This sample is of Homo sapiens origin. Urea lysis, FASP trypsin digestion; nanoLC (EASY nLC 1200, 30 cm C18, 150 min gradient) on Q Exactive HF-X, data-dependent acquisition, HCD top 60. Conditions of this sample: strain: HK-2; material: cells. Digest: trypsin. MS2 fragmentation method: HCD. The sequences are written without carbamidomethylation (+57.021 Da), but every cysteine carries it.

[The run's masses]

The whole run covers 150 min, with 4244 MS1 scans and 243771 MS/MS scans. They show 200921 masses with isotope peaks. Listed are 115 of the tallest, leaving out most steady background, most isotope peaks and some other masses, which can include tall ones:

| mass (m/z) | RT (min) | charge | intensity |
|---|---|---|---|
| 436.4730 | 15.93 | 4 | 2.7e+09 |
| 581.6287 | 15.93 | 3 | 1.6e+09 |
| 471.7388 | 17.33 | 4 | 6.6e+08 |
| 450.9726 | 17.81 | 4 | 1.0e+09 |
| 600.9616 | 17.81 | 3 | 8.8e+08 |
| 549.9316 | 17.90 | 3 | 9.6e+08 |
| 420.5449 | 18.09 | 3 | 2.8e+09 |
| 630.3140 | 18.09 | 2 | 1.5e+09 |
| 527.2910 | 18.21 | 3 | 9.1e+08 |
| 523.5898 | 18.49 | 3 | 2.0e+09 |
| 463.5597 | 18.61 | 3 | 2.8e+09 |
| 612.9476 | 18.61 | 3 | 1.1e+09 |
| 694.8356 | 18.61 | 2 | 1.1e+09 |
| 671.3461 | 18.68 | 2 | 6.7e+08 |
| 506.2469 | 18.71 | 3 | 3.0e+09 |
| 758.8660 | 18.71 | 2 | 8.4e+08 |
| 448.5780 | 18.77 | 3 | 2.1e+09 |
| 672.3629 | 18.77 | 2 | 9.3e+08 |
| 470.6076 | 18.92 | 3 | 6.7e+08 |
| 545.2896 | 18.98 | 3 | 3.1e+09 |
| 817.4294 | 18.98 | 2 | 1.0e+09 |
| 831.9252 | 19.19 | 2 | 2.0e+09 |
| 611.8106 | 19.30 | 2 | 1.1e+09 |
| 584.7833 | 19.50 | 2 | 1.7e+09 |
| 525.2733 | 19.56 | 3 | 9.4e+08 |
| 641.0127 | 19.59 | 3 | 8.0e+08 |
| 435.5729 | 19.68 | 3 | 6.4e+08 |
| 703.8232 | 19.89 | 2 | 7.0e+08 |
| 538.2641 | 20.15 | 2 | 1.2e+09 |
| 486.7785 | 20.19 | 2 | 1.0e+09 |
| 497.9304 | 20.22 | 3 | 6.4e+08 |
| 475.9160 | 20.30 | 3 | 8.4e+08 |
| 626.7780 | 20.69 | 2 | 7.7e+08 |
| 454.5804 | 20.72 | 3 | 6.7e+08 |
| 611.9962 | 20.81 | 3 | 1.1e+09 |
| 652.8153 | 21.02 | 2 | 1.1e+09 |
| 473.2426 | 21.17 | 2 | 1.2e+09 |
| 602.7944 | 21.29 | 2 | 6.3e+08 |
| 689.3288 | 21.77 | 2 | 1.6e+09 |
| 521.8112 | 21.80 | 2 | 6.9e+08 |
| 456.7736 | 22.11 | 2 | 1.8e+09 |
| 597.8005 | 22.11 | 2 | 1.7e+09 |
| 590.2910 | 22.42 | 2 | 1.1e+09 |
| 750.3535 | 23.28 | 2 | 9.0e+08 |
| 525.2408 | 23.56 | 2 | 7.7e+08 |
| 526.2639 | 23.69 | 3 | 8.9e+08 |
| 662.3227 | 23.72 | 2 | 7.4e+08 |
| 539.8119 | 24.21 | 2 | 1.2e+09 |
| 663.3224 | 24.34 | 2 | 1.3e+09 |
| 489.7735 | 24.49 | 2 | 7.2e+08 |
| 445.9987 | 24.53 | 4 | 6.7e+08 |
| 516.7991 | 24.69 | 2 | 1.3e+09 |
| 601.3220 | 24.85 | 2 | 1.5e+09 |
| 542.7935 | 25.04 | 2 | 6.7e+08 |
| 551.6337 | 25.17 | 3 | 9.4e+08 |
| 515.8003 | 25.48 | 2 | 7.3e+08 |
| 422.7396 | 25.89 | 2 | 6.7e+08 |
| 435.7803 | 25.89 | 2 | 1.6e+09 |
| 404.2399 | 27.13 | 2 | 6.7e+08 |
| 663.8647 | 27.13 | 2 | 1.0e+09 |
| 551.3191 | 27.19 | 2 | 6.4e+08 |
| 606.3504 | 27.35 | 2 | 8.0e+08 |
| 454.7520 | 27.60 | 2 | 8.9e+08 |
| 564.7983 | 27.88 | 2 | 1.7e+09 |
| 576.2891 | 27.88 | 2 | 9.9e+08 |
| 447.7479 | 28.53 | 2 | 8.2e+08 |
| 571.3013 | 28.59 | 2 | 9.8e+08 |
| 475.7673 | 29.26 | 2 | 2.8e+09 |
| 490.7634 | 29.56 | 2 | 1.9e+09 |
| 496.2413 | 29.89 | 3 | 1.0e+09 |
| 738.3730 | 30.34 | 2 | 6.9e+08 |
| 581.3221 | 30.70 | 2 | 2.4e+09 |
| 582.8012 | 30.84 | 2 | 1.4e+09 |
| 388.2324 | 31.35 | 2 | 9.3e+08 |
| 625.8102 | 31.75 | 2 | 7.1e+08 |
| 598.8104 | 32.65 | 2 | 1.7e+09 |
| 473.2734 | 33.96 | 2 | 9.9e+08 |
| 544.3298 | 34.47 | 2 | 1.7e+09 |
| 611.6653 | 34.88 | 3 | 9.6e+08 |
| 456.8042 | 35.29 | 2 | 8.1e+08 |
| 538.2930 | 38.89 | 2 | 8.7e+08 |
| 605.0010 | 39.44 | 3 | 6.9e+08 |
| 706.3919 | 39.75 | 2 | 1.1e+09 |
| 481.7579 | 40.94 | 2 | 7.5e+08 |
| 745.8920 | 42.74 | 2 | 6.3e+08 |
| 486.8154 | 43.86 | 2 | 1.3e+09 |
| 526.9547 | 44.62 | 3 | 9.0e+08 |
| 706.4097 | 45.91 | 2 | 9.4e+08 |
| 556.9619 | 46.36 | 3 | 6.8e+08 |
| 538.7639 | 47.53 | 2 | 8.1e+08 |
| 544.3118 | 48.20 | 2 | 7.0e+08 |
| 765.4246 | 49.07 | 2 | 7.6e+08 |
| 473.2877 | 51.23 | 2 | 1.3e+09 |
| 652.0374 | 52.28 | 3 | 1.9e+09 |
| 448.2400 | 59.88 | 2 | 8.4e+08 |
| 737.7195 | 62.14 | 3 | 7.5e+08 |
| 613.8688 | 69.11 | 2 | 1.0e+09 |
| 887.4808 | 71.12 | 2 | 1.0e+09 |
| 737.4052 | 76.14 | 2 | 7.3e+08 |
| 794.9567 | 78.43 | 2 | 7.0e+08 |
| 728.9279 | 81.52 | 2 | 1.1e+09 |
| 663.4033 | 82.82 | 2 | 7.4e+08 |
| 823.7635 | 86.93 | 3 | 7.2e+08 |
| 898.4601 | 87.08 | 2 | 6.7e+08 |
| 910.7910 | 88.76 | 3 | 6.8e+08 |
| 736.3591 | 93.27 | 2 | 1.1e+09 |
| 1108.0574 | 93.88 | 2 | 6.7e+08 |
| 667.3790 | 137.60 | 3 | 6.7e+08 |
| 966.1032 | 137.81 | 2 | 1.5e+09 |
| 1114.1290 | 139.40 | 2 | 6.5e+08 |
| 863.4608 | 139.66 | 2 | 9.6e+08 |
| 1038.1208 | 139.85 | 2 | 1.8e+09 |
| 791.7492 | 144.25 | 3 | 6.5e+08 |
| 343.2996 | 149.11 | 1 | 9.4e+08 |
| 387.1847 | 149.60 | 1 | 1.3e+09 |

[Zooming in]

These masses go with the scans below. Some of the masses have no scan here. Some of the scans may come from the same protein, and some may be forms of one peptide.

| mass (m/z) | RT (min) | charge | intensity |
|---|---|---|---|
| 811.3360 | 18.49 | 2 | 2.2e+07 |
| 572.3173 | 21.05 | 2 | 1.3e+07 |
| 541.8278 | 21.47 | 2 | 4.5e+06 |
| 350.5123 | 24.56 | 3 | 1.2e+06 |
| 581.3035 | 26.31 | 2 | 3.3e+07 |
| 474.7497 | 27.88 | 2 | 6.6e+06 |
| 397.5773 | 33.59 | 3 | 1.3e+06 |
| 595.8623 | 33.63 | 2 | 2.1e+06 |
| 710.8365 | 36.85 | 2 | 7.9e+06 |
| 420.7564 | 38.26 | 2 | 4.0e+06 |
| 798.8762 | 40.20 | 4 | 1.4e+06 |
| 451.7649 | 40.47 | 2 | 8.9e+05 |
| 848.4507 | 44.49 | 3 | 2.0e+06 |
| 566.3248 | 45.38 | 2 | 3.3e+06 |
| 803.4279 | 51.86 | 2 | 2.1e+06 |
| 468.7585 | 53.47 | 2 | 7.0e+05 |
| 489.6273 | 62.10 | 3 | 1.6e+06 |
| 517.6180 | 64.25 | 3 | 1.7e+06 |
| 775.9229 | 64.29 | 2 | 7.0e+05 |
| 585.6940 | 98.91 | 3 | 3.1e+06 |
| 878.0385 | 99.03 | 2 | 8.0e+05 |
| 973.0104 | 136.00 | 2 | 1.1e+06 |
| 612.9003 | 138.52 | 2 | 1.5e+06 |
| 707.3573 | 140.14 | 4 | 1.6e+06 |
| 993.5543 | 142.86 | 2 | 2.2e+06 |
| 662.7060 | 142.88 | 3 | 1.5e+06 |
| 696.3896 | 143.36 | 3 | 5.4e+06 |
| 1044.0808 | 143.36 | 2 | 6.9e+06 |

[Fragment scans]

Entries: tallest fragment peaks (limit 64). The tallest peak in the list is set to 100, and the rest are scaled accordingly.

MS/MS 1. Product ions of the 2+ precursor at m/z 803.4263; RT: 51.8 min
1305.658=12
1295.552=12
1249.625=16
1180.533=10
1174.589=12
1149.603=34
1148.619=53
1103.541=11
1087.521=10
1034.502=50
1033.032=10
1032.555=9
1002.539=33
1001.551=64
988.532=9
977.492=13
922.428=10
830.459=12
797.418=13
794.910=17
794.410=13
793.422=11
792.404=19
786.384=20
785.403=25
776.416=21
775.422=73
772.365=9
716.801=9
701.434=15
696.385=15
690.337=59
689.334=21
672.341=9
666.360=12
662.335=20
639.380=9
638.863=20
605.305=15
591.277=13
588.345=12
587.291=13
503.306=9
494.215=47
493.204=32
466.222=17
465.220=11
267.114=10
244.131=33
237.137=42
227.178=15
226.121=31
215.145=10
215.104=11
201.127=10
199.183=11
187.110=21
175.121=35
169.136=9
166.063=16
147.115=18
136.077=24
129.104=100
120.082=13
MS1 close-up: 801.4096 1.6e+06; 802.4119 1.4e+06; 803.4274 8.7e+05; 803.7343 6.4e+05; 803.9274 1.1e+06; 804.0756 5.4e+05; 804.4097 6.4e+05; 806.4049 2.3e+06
Ranking:
1) DVDKFGNEITQLAR (0.99)
Source protein: Nuclear protein localization protein 4 homolog (NPLOC4, Q8TAT6)
Assigned peaks:
- 120.08: imm. F
- 175.12: y1
- 187.11: a2
- 215.10: b2
- 587.29: b5-H2O
- 588.35: y5
- 605.31: b5
- 638.86: y11++
- 662.34: b6
- 672.34: b12-NH3++
- 696.39: y12++
- 701.43: y6
- 794.41: precursor-H2O++
- 794.91: precursor-NH3++
- 1001.55: y9
- 1148.62: y10

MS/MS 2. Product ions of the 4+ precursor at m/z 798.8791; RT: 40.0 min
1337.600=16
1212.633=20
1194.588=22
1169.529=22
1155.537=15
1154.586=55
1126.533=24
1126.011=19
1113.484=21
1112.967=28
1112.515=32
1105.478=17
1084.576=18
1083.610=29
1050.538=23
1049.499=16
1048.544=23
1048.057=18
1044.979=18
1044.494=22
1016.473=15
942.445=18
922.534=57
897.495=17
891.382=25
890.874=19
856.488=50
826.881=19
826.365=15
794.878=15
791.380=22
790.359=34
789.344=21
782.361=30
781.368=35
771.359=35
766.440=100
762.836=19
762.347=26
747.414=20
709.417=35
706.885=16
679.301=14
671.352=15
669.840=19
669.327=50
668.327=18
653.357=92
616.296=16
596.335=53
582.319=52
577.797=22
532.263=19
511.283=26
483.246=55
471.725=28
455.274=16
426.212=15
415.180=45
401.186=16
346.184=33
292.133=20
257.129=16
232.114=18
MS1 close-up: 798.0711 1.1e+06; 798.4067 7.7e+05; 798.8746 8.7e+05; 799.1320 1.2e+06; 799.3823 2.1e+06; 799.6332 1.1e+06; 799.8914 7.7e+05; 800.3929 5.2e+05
Ranking:
1) [Gln->pyro-Glu]-QM[Oxidation]YQQQPEEYKDWSSGSAQGVIAAAQHR (0.60)
Source protein: Transcription factor 20 (TCF20, Q9UGU0), if the peptide is right
Assigned peaks:
- 511.28: y4
- 582.32: y5
- 653.36: y6
- 766.44: y7
- 922.53: y9

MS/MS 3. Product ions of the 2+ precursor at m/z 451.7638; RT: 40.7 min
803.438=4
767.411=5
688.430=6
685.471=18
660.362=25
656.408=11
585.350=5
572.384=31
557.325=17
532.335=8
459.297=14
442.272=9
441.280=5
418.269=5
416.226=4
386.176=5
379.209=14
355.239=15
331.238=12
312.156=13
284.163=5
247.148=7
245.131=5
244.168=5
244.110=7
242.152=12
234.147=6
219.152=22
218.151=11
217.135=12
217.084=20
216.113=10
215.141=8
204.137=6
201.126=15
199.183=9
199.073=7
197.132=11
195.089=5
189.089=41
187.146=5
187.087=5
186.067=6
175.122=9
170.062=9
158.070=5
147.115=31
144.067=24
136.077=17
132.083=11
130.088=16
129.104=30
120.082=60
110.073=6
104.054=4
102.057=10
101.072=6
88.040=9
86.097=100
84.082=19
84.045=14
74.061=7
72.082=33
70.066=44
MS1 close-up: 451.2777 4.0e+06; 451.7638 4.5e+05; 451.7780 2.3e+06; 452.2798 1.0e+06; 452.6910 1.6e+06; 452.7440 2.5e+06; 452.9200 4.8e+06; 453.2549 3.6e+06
Ranking:
1) KNSNIQAK (0.95)
Source protein: SHC SH2 domain-binding protein 1 (SHCBP1, Q8NEM2)
Assigned peaks:
- 84.05: imm. Q-NH3
- 84.08: imm. K-NH3
- 86.10: imm. L/I
- 101.07: imm. Q
- 129.10: y1-H2O
- 130.09: y1-NH3
- 147.12: y1
- 201.13: y2-NH3
- 218.15: y2
- 441.28: y4-H2O
- 442.27: y4-NH3
- 459.30: y4
- 660.36: y6

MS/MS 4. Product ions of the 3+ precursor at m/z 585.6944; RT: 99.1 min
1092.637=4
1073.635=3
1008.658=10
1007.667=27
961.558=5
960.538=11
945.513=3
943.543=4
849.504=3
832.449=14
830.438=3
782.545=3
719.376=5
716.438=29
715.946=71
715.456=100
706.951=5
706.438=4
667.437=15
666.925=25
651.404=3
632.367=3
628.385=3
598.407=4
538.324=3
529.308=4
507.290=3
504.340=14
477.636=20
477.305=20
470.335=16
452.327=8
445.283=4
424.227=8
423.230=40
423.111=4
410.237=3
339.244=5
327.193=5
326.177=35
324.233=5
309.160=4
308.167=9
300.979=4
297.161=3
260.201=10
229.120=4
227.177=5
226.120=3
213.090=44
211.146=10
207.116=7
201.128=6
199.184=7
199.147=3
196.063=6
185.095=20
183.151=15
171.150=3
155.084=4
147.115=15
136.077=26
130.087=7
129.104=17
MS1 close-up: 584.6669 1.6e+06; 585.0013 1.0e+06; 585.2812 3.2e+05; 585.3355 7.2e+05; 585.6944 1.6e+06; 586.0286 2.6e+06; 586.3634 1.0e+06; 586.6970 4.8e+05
Ranking:
1) DPLPPLDPQAIKPILK (0.99)
Source protein: Stalled ribosome sensor GCN1 (GCN1, Q92616)
Assigned peaks:
- 129.10: y1-H2O
- 130.09: y1-NH3
- 147.12: y1
- 183.15: int(PL-CO)
- 185.10: a2
- 199.18: int(IL-CO)
- 211.15: int(PL)
- 213.09: b2
- 226.12: int(PQ)
- 227.18: int(IL)
- 229.12: int(LD)
- 260.20: y2
- 297.16: int(PQA)
- 308.17: b3-H2O
- 324.23: int(PIL)
- 326.18: b3
- 339.24: int(IKP)
- 423.23: b4
- 452.33: y4-H2O
- 470.34: y4
- 477.31: y13+++
- 477.64: y13+++ isotope
- 504.34: y9++
- 666.93: y12++
- 706.44: y13-H2O++
- 706.95: y13-NH3++
- 715.46: y13++
- 782.55: y7
- 1007.67: y9

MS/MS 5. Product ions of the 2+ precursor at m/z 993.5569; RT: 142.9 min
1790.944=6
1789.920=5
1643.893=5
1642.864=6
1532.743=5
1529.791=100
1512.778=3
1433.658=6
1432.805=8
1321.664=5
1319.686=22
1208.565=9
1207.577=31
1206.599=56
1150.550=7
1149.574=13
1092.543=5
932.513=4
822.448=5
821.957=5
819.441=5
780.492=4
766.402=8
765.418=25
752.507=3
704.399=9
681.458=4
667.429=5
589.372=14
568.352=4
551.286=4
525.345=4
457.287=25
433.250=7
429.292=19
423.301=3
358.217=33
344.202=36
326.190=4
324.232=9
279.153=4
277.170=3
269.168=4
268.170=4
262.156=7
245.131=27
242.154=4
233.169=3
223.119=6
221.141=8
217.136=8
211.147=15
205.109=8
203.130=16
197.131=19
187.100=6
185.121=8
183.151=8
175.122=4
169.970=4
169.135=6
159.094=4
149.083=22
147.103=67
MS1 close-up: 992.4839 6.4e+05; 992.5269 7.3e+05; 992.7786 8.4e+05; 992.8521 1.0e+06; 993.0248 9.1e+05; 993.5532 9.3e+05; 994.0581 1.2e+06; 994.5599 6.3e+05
Ranking:
1) VPFLPLLGGCIDDTILSR (0.99)
Source protein: Large ribosomal subunit protein uL10m (MRPL10, Q7Z7H8)
Assigned peaks:
- 169.14: a2
- 175.12: y1
- 183.15: int(LP-CO)
- 197.13: b2
- 211.15: int(LP)
- 245.13: y2-NH3
- 262.16: y2
- 324.23: int(LPL)
- 326.19: b3-H2O
- 344.20: b3
- 358.22: y3-NH3
- 429.29: a4
- 457.29: b4
- 589.37: y5
- 667.43: b6
- 704.40: y6
- 765.42: y14++
- 780.49: b7
- 819.44: y7
- 821.96: y15++
- 932.51: y8
- 1092.54: y9
- 1149.57: y10
- 1206.60: y11
- 1319.69: y12
- 1512.78: y14-NH3
- 1529.79: y14
- 1642.86: y15

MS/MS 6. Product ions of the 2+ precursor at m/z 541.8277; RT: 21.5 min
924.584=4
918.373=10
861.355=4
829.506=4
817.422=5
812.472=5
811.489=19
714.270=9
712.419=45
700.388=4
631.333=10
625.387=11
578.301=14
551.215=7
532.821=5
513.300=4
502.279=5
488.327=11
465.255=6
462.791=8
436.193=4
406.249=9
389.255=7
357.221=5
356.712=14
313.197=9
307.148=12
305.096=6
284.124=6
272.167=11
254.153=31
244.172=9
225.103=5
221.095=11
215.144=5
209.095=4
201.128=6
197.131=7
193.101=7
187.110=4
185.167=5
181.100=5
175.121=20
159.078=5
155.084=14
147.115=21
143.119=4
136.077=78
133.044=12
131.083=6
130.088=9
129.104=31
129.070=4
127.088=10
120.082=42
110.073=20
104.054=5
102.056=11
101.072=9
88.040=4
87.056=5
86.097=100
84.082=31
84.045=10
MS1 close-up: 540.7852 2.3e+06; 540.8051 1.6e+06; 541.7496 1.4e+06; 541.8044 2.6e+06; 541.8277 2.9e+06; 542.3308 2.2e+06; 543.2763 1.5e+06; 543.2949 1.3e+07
Ranking:
1) GTLVSHVTLR (0.99)
Source protein: Stalled ribosome sensor GCN1 (GCN1, Q92616)
Assigned peaks:
- 86.10: imm. L/I
- 110.07: imm. H
- 131.08: a2
- 159.08: b2
- 175.12: y1
- 244.17: a3
- 254.15: b3-H2O
- 272.17: b3
- 313.20: y5++
- 356.71: y6++
- 389.26: y3
- 406.25: y7++
- 462.79: y8++
- 488.33: y4
- 532.82: precursor-H2O++
- 625.39: y5
- 712.42: y6
- 811.49: y7

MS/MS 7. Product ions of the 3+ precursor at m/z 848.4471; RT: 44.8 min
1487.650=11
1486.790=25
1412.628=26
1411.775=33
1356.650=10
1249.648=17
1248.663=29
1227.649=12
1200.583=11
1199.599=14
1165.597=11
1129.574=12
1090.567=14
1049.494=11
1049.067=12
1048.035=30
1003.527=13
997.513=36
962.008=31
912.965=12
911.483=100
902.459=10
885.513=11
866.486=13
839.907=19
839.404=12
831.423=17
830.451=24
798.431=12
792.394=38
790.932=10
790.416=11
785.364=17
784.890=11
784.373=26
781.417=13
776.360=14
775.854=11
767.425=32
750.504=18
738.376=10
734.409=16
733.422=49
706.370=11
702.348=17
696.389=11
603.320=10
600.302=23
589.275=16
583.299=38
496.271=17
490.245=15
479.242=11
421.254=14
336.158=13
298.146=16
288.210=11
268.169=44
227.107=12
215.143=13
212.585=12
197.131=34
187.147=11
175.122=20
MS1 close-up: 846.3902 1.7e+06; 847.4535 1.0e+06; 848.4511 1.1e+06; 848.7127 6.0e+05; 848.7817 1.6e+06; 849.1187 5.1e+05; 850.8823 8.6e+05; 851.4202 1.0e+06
Ranking:
1) LTAYTATPEAIYGTSHVAISPSHR (0.99)
Source protein: Leucine--tRNA ligase, mitochondrial (LARS2, Q15031)
Assigned peaks:
- 175.12: y1
- 187.15: a2
- 197.13: b2-H2O
- 215.14: b2
- 227.11: int(PE)
- 268.17: b3-H2O
- 298.15: int(PEA)
- 336.16: int(TAY)
- 479.24: y4-NH3
- 496.27: y4
- 583.30: y5
- 603.32: b6-H2O
- 696.39: y6
- 706.37: y13++
- 767.43: y7
- 798.43: y15++
- 839.40: b16++
- 839.91: b16++ isotope
- 866.49: y8
- 902.46: y17-H2O++
- 911.48: y17++
- 962.01: y18++
- 997.51: y19++
- 1003.53: y9
- 1048.04: y20++
- 1090.57: y10
- 1129.57: y21++
- 1248.66: y12

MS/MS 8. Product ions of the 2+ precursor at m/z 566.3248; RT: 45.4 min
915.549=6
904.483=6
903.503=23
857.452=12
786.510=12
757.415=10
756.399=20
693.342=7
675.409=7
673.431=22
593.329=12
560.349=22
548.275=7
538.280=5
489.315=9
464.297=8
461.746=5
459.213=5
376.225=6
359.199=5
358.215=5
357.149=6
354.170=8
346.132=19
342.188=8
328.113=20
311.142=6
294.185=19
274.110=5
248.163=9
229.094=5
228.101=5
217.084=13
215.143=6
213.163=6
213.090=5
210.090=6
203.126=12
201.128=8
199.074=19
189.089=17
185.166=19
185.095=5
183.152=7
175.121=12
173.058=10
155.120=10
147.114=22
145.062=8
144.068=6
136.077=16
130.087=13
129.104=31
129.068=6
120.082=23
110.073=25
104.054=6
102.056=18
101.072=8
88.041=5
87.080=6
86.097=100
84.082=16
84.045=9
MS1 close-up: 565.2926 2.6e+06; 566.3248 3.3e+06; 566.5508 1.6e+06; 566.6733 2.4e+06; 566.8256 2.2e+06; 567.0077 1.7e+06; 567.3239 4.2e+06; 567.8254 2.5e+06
Ranking:
1) DTELLALQTK (0.75)
2) ESELLALQTK (0.20)
Different peptides fit this precursor.
Source protein: ELKS/Rab6-interacting/CAST family member 1 (ERC1, Q8IUD2), if the peptide is right
Assigned peaks, taking the likeliest candidate:
- 84.05: imm. E-H2O
- 84.08: imm. K-NH3
- 86.10: imm. L/I
- 88.04: a1
- 101.07: imm. Q
- 102.06: imm. E
- 129.10: y1-H2O
- 130.09: y1-NH3
- 147.11: y1
- 189.09: a2
- 199.07: b2-H2O
- 217.08: b2
- 248.16: y2
- 328.11: b3-H2O
- 346.13: b3
- 358.22: y3-H2O
- 359.20: y3-NH3
- 376.23: y3
- 459.21: b4
- 489.32: y4
- 560.35: y5
- 673.43: y6
- 786.51: y7
- 915.55: y8

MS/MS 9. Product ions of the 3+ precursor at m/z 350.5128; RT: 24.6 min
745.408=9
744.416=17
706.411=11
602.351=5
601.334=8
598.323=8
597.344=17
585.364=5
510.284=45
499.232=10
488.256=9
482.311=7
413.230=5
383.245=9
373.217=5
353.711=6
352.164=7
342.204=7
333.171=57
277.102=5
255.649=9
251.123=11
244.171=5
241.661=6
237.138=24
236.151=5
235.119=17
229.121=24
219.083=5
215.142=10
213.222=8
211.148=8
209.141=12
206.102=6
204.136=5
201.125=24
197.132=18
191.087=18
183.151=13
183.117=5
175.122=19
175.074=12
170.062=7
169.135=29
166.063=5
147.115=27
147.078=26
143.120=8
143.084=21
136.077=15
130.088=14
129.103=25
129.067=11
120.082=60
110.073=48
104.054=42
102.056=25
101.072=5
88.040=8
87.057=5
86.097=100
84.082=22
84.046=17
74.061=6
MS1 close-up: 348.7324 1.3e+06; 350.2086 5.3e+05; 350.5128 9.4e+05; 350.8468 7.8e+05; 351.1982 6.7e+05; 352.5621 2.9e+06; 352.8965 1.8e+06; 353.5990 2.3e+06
Ranking:
1) SSMFDVHVK (0.90)
Source protein: Glycogen phosphorylase, brain form (PYGB, P11216)
Assigned peaks:
- 74.06: y1++
- 84.08: imm. K-NH3
- 88.04: imm. D
- 104.05: imm. M
- 110.07: imm. H
- 120.08: imm. F
- 129.10: y1-H2O
- 130.09: y1-NH3
- 147.08: a2
- 147.12: y1
- 175.07: b2
- 241.66: y4++
- 352.16: int(DVH)
- 383.25: y3
- 482.31: y4
- 597.34: y5
- 744.42: y6

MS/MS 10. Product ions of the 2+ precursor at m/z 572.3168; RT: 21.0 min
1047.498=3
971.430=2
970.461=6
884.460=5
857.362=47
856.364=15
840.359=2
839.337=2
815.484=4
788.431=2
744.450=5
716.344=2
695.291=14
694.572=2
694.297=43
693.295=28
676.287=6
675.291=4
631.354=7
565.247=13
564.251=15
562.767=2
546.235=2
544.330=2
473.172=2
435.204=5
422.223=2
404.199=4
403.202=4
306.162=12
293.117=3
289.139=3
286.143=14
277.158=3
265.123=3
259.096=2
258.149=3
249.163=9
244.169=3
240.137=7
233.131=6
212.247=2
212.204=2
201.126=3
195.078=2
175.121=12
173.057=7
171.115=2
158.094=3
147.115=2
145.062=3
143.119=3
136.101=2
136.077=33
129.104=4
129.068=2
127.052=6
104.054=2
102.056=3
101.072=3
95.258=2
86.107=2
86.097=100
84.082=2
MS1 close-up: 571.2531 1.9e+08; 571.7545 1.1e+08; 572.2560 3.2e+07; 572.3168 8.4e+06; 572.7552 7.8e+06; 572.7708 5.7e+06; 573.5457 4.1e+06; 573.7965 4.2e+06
Ranking:
1) AGAEALSQAVAR (0.65)
Source protein: Stalled ribosome sensor GCN1 (GCN1, Q92616), if the peptide is right
Assigned peaks:
- 86.10: imm. L/I
- 101.07: a2
- 102.06: imm. E
- 129.07: b2
- 158.09: y1-NH3
- 175.12: y1
- 544.33: y5
- 631.35: y6
- 744.45: y7
- 815.48: y8

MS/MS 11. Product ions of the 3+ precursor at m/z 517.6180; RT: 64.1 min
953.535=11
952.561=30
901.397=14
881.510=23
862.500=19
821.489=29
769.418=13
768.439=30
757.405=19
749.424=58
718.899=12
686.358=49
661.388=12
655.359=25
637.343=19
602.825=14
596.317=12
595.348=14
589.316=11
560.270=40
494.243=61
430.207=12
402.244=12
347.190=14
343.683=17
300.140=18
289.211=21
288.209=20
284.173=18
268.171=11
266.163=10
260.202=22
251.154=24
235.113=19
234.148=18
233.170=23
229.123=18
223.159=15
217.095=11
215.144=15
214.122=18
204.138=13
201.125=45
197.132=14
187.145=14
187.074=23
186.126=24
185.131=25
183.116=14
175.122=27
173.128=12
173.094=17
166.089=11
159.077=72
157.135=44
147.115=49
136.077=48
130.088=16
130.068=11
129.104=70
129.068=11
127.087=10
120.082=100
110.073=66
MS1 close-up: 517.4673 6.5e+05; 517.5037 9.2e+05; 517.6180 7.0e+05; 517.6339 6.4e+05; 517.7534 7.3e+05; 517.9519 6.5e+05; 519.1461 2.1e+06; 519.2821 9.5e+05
Ranking:
1) DAGNQLALIEELHK (0.90)
Source protein: Stalled ribosome sensor GCN1 (GCN1, Q92616)
Assigned peaks:
- 110.07: imm. H
- 129.10: y1-H2O
- 130.09: y1-NH3
- 147.12: y1
- 159.08: a2
- 187.07: b2
- 266.16: y2-H2O
- 284.17: y2
- 637.34: y5-H2O
- 768.44: y6
- 952.56: y8

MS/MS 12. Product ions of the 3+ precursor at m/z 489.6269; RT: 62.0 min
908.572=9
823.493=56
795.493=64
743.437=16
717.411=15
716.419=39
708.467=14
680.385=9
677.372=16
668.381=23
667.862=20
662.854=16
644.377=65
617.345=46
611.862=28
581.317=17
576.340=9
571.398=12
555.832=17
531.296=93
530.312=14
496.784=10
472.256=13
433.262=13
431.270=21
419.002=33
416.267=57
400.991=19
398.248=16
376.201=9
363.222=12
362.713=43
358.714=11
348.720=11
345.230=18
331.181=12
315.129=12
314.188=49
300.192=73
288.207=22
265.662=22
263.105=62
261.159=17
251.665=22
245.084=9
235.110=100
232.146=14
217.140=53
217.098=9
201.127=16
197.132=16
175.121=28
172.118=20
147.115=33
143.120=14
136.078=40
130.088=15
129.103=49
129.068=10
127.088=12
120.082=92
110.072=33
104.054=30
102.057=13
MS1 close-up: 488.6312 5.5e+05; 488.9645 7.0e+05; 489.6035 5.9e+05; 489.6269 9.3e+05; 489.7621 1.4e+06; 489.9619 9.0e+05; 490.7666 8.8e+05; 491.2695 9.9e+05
Ranking:
1) LYRPPPVLDALGR (0.99)
Source protein: Stalled ribosome sensor GCN1 (GCN1, Q92616)
Assigned peaks:
- 136.08: imm. Y
- 175.12: y1
- 232.15: y2
- 265.66: b4++
- 314.19: b5++
- 345.23: y3
- 362.71: b6++
- 363.22: y7-H2O++
- 416.27: y4
- 433.26: b3
- 530.31: b4
- 531.30: y5
- 644.38: y6
- 668.38: y12-H2O++
- 743.44: y7
- 795.49: a7
- 823.49: b7

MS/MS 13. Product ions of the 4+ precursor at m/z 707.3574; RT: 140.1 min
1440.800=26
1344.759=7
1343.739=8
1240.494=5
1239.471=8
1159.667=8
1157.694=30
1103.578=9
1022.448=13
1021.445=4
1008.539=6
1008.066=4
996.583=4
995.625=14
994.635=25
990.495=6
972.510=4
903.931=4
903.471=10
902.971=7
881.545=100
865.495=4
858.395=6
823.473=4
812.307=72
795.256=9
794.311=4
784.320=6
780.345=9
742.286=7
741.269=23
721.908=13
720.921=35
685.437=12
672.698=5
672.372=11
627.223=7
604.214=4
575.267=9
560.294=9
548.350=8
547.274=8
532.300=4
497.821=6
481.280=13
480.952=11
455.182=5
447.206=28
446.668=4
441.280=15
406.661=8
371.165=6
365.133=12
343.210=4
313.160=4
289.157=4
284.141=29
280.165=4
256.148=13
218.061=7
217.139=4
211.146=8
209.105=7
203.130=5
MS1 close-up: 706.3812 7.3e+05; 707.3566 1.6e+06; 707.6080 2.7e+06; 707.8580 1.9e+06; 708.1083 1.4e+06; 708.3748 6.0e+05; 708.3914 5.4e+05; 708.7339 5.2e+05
Ranking:
1) AHCEENAPLCGFPWYLPVHFLIR (0.99)
Source protein: Endoplasmic reticulum metallopeptidase 1 (ERMP1, Q7Z2K6)
Assigned peaks:
- 209.11: b2
- 211.15: int(PL)
- 218.06: int(CG)
- 256.15: int(PW-CO)
- 284.14: int(PW)
- 343.21: y5++
- 365.13: int(CGF)
- 406.66: b7++
- 441.28: y7++
- 446.67: b8-NH3++
- 447.21: int(PWY)
- 455.18: b8++
- 480.95: y11+++
- 497.82: y8++
- 548.35: y4
- 560.29: int(PWYL)
- 575.27: int(PLCGF)
- 627.22: b5
- 672.37: y10++
- 720.92: y11++
- 741.27: b6
- 794.31: b7-H2O
- 812.31: b7
- 881.55: y7
- 902.97: y14++
- 903.47: y14++ isotope
- 994.64: y8
- 1008.07: y16++
- 1022.45: b9
- 1157.69: y9
- 1239.47: b11
- 1343.74: y10
- 1440.80: y11

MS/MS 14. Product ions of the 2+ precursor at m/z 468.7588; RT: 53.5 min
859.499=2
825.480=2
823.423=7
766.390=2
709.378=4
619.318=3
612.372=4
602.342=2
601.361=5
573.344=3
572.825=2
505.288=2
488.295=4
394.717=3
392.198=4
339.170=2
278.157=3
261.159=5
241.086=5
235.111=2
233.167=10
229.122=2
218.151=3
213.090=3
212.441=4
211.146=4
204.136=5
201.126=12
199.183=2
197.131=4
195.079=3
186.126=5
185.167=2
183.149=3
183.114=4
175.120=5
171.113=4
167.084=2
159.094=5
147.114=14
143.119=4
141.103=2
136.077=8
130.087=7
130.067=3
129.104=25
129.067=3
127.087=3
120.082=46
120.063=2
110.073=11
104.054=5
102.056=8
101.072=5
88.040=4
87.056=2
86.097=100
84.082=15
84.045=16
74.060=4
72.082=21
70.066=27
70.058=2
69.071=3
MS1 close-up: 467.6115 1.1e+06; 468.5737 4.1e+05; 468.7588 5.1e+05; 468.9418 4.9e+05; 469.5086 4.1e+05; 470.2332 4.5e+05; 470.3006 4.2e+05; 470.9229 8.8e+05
Ranking:
1) LGFNIMGGK (0.99)
Source protein: Protein lin-7 homolog C (LIN7C, Q9NUP9) (or a close relative)
Assigned peaks:
- 84.08: imm. K-NH3
- 86.10: imm. L/I
- 87.06: imm. N
- 104.05: imm. M
- 120.08: imm. F
- 129.10: y1-H2O
- 130.09: y1-NH3
- 143.12: a2
- 147.11: y1
- 171.11: b2
- 186.13: y2-H2O
- 204.14: y2
- 261.16: y3
- 392.20: y4
- 505.29: y5
- 619.32: y6
- 766.39: y7
- 823.42: y8

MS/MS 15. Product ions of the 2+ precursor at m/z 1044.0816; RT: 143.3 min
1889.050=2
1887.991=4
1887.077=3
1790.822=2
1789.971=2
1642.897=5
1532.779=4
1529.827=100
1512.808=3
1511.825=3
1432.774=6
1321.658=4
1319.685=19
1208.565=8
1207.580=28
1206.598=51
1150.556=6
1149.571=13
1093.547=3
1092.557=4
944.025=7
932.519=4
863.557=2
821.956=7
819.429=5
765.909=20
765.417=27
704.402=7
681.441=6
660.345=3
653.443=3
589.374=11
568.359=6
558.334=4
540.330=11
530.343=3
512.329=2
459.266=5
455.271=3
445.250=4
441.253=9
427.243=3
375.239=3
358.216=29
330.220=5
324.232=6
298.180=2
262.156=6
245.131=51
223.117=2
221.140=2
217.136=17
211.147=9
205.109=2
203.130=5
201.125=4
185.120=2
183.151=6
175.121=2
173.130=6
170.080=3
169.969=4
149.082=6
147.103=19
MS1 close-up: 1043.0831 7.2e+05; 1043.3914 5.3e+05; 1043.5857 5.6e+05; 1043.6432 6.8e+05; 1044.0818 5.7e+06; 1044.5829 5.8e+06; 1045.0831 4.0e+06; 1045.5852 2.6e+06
Against scan 5, this peptide measures about 101.05 Da heavier. Recurring here: scan 5's y8, y9, y10, y11, y12, y14++, y15 and y15++. Shifted by that mass: that scan's b2 to 298.18 (b3 here), b3 to 445.25 (b4 here), b4 to 558.33 (b5 here).
Ranking:
1) TVPFLPLLGGCIDDTILSR (0.99)
Source protein: Large ribosomal subunit protein uL10m (MRPL10, Q7Z7H8)
Assigned peaks:
- 173.13: a2
- 175.12: y1
- 183.15: int(LP-CO)
- 201.13: b2
- 211.15: int(LP)
- 245.13: y2-NH3
- 262.16: y2
- 298.18: b3
- 324.23: int(LPL)
- 358.22: y3-NH3
- 375.24: y3
- 427.24: b4-H2O
- 445.25: b4
- 455.27: int(PFLP)
- 530.34: a5
- 540.33: b5-H2O
- 558.33: b5
- 568.36: int(PFLPL)
- 589.37: y5
- 660.35: y12++
- 681.44: int(PFLPLL)
- 704.40: y6
- 765.42: y14++
- 819.43: y7
- 821.96: y15++
- 863.56: b8-H2O
- 932.52: y8
- 944.03: y17++
- 1092.56: y9
- 1149.57: y10
- 1206.60: y11
- 1319.69: y12
- 1432.77: y13
- 1511.83: y14-H2O
- 1512.81: y14-NH3
- 1529.83: y14
- 1642.90: y15
- 1789.97: y16

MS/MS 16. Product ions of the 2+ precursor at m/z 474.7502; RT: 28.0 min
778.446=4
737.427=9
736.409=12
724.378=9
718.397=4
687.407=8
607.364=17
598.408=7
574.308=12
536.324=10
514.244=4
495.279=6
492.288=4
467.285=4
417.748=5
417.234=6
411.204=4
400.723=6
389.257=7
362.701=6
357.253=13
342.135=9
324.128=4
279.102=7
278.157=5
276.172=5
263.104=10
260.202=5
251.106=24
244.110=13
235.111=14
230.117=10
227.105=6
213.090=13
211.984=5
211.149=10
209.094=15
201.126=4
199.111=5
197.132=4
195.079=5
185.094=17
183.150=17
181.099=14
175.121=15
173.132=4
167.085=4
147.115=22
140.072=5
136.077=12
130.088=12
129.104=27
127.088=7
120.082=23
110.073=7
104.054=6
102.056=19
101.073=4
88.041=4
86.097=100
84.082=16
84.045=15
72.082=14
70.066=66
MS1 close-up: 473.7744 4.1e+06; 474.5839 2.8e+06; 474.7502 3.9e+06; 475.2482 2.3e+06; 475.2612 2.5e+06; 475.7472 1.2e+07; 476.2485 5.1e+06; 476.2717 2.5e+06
Ranking:
1) DPEAFITR (0.99)
Source protein: Stalled ribosome sensor GCN1 (GCN1, Q92616)
Assigned peaks:
- 70.07: imm. P
- 84.05: imm. E-H2O
- 86.10: imm. L/I
- 88.04: a1
- 102.06: imm. E
- 120.08: imm. F
- 175.12: y1
- 185.09: a2
- 195.08: b2-H2O
- 199.11: int(PE-CO)
- 209.09: int(PE-H2O)
- 213.09: b2
- 227.11: int(PE)
- 276.17: y2
- 324.13: b3-H2O
- 342.14: b3
- 389.26: y3
- 417.23: y7++
- 536.32: y4
- 607.36: y5
- 718.40: y6-H2O
- 736.41: y6

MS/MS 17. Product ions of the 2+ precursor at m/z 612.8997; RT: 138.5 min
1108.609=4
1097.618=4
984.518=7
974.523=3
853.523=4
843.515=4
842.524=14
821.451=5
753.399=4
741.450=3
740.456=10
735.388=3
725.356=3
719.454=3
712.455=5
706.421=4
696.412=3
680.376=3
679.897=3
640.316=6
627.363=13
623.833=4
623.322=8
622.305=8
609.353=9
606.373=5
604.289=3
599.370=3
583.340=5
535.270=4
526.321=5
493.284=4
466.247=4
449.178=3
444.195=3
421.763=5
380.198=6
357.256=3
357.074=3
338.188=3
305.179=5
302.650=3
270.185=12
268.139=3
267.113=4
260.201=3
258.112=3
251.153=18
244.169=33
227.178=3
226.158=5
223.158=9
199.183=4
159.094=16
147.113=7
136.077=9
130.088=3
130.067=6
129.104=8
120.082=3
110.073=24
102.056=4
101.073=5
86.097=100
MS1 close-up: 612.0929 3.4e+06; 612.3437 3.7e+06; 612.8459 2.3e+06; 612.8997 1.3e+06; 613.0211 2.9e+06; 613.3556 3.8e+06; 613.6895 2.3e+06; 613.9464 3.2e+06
Ranking:
1) GVILPAVMLALK (0.35)
Source protein: Stalled ribosome sensor GCN1 (GCN1, Q92616), if the peptide is right
Assigned peaks:
- 86.10: imm. L/I
- 129.10: a2
- 130.09: y1-NH3
- 147.11: y1
- 260.20: y2
- 270.19: b3
- 421.76: y8++
- 842.52: y8

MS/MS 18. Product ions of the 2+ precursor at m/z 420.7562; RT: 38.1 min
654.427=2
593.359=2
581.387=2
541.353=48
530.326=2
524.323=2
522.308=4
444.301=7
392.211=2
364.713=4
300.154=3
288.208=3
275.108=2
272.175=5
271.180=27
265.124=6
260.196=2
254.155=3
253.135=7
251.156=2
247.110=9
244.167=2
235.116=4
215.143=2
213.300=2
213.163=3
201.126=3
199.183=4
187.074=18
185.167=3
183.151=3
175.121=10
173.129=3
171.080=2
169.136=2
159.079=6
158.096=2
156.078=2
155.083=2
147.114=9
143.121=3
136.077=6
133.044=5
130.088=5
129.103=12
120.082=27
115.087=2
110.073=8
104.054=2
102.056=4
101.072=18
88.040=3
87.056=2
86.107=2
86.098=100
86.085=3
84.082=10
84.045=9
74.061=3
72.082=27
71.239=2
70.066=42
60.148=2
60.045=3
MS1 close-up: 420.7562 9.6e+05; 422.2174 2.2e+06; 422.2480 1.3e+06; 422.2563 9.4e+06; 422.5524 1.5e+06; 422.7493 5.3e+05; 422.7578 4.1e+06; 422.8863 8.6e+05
Ranking:
1) DALPGVLR (0.95)
Source protein: Leucine--tRNA ligase, mitochondrial (LARS2, Q15031)
Assigned peaks:
- 70.07: imm. P
- 72.08: imm. V
- 86.10: imm. L/I
- 88.04: a1
- 155.08: int(PG)
- 158.10: y1-NH3
- 159.08: a2
- 175.12: y1
- 185.17: int(VL-CO)
- 187.07: b2
- 213.16: int(VL)
- 254.16: int(PGV)
- 271.18: y5++
- 288.21: y2
- 300.15: b3
- 444.30: y4
- 524.32: y5-NH3
- 541.35: y5
- 654.43: y6

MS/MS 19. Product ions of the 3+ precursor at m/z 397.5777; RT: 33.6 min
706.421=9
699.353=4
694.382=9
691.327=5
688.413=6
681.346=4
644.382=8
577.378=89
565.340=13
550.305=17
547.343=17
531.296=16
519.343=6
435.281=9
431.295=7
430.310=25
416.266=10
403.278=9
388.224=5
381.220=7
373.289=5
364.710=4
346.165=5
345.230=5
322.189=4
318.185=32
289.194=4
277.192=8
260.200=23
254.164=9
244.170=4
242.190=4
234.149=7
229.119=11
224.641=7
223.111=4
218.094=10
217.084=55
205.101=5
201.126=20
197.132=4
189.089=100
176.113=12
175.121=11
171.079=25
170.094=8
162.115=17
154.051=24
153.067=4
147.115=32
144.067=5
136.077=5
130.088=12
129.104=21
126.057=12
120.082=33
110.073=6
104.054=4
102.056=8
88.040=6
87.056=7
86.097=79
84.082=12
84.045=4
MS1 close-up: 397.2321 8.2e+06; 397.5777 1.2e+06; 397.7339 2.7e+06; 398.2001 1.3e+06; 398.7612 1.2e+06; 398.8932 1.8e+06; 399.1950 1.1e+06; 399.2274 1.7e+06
Compared with scan 12, the neutral mass is about 276.15 Da lighter. The peaks in common include scan 12's y1, y3, y4, y5 and y6. Moved by the same mass, divided by the ion's charge: scan 12's b4 to 254.16 (b2 here), b5++ to 176.11 (b3++ here), b6++ to 224.64 (b4++ here), b7 to 547.34 (b5 here).
Ranking:
1) RPPPVLDALGR (0.95)
Source protein: Stalled ribosome sensor GCN1 (GCN1, Q92616)
Assigned peaks:
- 86.10: imm. L/I
- 88.04: imm. D
- 175.12: y1
- 176.11: b3++
- 224.64: b4++
- 254.16: b2
- 345.23: y3
- 416.27: y4
- 531.30: y5
- 547.34: b5
- 644.38: y6

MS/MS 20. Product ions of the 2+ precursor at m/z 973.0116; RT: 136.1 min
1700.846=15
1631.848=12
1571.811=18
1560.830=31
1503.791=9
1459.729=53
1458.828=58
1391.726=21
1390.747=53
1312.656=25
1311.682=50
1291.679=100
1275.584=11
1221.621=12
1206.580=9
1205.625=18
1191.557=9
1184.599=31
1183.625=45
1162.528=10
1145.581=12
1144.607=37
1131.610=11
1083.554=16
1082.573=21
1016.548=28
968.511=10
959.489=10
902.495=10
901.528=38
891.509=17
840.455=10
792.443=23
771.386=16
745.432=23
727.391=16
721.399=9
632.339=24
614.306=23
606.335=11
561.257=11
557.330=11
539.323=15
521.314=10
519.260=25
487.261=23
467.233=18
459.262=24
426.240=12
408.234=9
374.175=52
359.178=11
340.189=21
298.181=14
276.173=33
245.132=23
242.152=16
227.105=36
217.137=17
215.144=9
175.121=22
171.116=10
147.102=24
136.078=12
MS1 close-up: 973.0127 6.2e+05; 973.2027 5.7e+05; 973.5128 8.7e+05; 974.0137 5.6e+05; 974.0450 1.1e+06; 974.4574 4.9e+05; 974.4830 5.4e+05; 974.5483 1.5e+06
Ranking:
1) FPEIFQTNQLLFYER (0.99)
Source protein: SHC SH2 domain-binding protein 1 (SHCBP1, Q8NEM2)
Assigned peaks:
- 136.08: imm. Y
- 175.12: y1
- 217.14: a2
- 245.13: b2
- 340.19: int(PEI)
- 374.18: b3
- 459.26: a4
- 467.23: y3
- 487.26: b4
- 614.31: y4
- 727.39: y5
- 840.46: y6
- 959.49: b8-H2O
- 968.51: y7
- 1082.57: y8
- 1183.63: y9
- 1311.68: y10
- 1571.81: y12
- 1700.85: y13

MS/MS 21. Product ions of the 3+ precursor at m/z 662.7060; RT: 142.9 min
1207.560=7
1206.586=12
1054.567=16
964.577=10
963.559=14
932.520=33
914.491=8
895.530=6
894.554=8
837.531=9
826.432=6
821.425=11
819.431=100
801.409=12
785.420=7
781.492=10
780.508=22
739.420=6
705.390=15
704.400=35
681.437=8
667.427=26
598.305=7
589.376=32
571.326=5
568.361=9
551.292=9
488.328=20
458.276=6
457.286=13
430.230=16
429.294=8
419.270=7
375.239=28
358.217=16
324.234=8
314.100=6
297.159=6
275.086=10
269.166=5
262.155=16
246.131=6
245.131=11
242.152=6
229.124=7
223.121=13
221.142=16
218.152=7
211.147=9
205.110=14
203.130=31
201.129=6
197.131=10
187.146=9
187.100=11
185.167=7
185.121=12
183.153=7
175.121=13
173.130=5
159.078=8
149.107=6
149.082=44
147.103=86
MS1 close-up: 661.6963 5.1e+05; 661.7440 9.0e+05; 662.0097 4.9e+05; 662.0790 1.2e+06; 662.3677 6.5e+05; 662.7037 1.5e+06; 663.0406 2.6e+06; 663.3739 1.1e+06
The same neutral mass as scan 5, in a different charge state and at about the same time. Shared peaks include that scan's b7, y1, y2, y5, y6, y7, y8 and y11.
Ranking:
1) VPFLPLLGGCIDDTILSR (0.99)
Source protein: Large ribosomal subunit protein uL10m (MRPL10, Q7Z7H8)
Assigned peaks:
- 175.12: y1
- 197.13: b2
- 211.15: int(LP)
- 245.13: y2-NH3
- 262.16: y2
- 275.09: int(GGC)
- 324.23: int(LPL)
- 358.22: y3-NH3
- 375.24: y3
- 429.29: a4
- 457.29: b4
- 488.33: y4
- 589.38: y5
- 598.31: int(PLLGGC)
- 667.43: b6
- 681.44: int(PFLPLL)
- 704.40: y6
- 780.51: b7
- 801.41: y7-H2O
- 819.43: y7
- 837.53: b8
- 894.55: b9
- 914.49: y8-H2O
- 932.52: y8
- 1206.59: y11

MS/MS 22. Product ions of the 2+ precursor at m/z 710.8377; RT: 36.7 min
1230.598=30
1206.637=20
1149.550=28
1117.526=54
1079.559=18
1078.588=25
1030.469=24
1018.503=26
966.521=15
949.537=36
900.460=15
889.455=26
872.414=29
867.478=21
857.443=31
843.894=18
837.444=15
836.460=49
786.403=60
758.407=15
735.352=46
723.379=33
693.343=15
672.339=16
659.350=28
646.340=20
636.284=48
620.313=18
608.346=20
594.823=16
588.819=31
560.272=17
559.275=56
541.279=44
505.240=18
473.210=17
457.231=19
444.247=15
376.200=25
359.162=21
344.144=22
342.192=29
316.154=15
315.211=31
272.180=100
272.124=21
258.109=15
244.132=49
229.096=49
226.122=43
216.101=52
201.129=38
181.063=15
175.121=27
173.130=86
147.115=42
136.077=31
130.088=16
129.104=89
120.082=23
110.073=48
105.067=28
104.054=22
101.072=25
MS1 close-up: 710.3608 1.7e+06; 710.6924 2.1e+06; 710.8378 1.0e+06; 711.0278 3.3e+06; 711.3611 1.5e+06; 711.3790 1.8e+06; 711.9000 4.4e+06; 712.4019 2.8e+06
Ranking:
1) DGVMEMNSIEPAK (0.99)
Source protein: Solute carrier family 2, facilitated glucose transporter member 3 (SLC2A3, P11169)
Assigned peaks:
- 104.05: imm. M
- 129.10: y1-H2O
- 130.09: y1-NH3
- 147.12: y1
- 201.13: y2-NH3
- 244.13: a3
- 272.12: b3
- 315.21: y3
- 444.25: y4
- 758.41: y7
- 872.41: y8-NH3
- 889.46: y8
- 1018.50: y9
- 1149.55: y10
- 1230.60: y11-H2O
Likely also present: SLDKDPMLLSGTHVMEGSGR/3 at m/z 710.69, with y1 175.12, b3 316.15, y4 376.20, y5 505.24, b5 559.28, y6 636.28, y7 735.35, b8 900.46

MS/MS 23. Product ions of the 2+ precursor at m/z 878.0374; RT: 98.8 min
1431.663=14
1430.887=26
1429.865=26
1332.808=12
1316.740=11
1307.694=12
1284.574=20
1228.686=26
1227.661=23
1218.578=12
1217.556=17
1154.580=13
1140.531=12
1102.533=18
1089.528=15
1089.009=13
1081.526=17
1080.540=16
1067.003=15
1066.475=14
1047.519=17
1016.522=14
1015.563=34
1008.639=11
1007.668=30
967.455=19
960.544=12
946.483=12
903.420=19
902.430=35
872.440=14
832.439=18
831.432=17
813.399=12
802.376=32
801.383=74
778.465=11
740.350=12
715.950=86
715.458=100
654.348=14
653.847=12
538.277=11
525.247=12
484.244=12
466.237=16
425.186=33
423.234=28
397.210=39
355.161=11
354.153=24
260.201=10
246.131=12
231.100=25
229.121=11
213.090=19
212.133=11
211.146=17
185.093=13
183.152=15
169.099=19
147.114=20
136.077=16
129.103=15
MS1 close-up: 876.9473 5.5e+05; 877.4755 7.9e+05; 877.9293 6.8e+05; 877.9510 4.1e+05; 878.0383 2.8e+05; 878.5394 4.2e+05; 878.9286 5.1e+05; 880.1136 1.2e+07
The same neutral mass as scan 4, in a different charge state and at about the same time. Shared peaks include that scan's b2, b4, y1, y2, y9 and y13++.
Ranking:
1) DPLPPLDPQAIKPILK (0.90)
Source protein: Stalled ribosome sensor GCN1 (GCN1, Q92616)
Assigned peaks:
- 129.10: y1-H2O
- 147.11: y1
- 185.09: a2
- 213.09: b2
- 260.20: y2
- 423.23: b4
- 715.46: y13++
- 1007.67: y9
- 1332.81: y12
- 1429.87: y13

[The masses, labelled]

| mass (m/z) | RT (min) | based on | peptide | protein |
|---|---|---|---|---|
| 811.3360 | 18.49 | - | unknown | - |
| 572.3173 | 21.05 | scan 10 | AGAEALSQAVAR (uncertain) | GCN1, if the peptide is right |
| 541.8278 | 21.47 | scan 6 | GTLVSHVTLR | GCN1 |
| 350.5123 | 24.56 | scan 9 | SSMFDVHVK | PYGB |
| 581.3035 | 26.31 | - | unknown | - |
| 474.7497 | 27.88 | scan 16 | DPEAFITR | GCN1 |
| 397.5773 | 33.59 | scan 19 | RPPPVLDALGR | GCN1 |
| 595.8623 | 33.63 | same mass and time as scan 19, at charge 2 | RPPPVLDALGR | GCN1 |
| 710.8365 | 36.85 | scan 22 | DGVMEMNSIEPAK | SLC2A3 |
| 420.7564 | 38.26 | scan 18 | DALPGVLR | LARS2 |
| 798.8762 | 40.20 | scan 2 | [Gln->pyro-Glu]-QM[Oxidation]YQQQPEEYKDWSSGSAQGVIAAAQHR (uncertain) | TCF20, if the peptide is right |
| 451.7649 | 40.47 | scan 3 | KNSNIQAK | SHCBP1 |
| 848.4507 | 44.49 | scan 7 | LTAYTATPEAIYGTSHVAISPSHR | LARS2 |
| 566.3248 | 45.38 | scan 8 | DTELLALQTK (uncertain) | ERC1, if the peptide is right |
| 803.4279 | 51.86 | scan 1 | DVDKFGNEITQLAR | NPLOC4 |
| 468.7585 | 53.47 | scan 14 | LGFNIMGGK | LIN7C (or a close relative) |
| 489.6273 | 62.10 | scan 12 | LYRPPPVLDALGR | GCN1 |
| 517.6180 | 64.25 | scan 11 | DAGNQLALIEELHK | GCN1 |
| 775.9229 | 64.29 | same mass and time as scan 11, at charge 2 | DAGNQLALIEELHK | GCN1 |
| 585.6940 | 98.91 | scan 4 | DPLPPLDPQAIKPILK | GCN1 |
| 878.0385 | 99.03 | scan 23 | DPLPPLDPQAIKPILK | GCN1 |
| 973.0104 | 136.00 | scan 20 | FPEIFQTNQLLFYER | SHCBP1 |
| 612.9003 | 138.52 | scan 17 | GVILPAVMLALK (only a guess) | GCN1, if the peptide is right |
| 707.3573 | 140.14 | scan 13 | AHCEENAPLCGFPWYLPVHFLIR | ERMP1 |
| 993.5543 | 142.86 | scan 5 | VPFLPLLGGCIDDTILSR | MRPL10 |
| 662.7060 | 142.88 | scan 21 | VPFLPLLGGCIDDTILSR | MRPL10 |
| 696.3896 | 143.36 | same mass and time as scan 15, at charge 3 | TVPFLPLLGGCIDDTILSR | MRPL10 |
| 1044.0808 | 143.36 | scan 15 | TVPFLPLLGGCIDDTILSR | MRPL10 |

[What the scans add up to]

- Scans 3 and 20: 2 peptides of SHC SH2 domain-binding protein 1 (SHCBP1, Q8NEM2). These scans cover residues 67-81 and 315-322 of its 672 residues.
- Scans 4, 6, 11, 12, 16, 19 and 23: 6 peptides of Stalled ribosome sensor GCN1 (GCN1, Q92616). These scans cover residues 697-704, 917-926, 1209-1221, 2224-2237 and 2580-2595 of its 2671 residues. Scans 10 and 17 may belong here too.
- Scans 5, 15 and 21: 2 peptides of Large ribosomal subunit protein uL10m (MRPL10, Q7Z7H8). These scans cover residues 170-188 of its 261 residues.
- Scans 7 and 18: 2 peptides of Leucine--tRNA ligase, mitochondrial (LARS2, Q15031). These scans cover residues 296-319 and 683-690 of its 903 residues.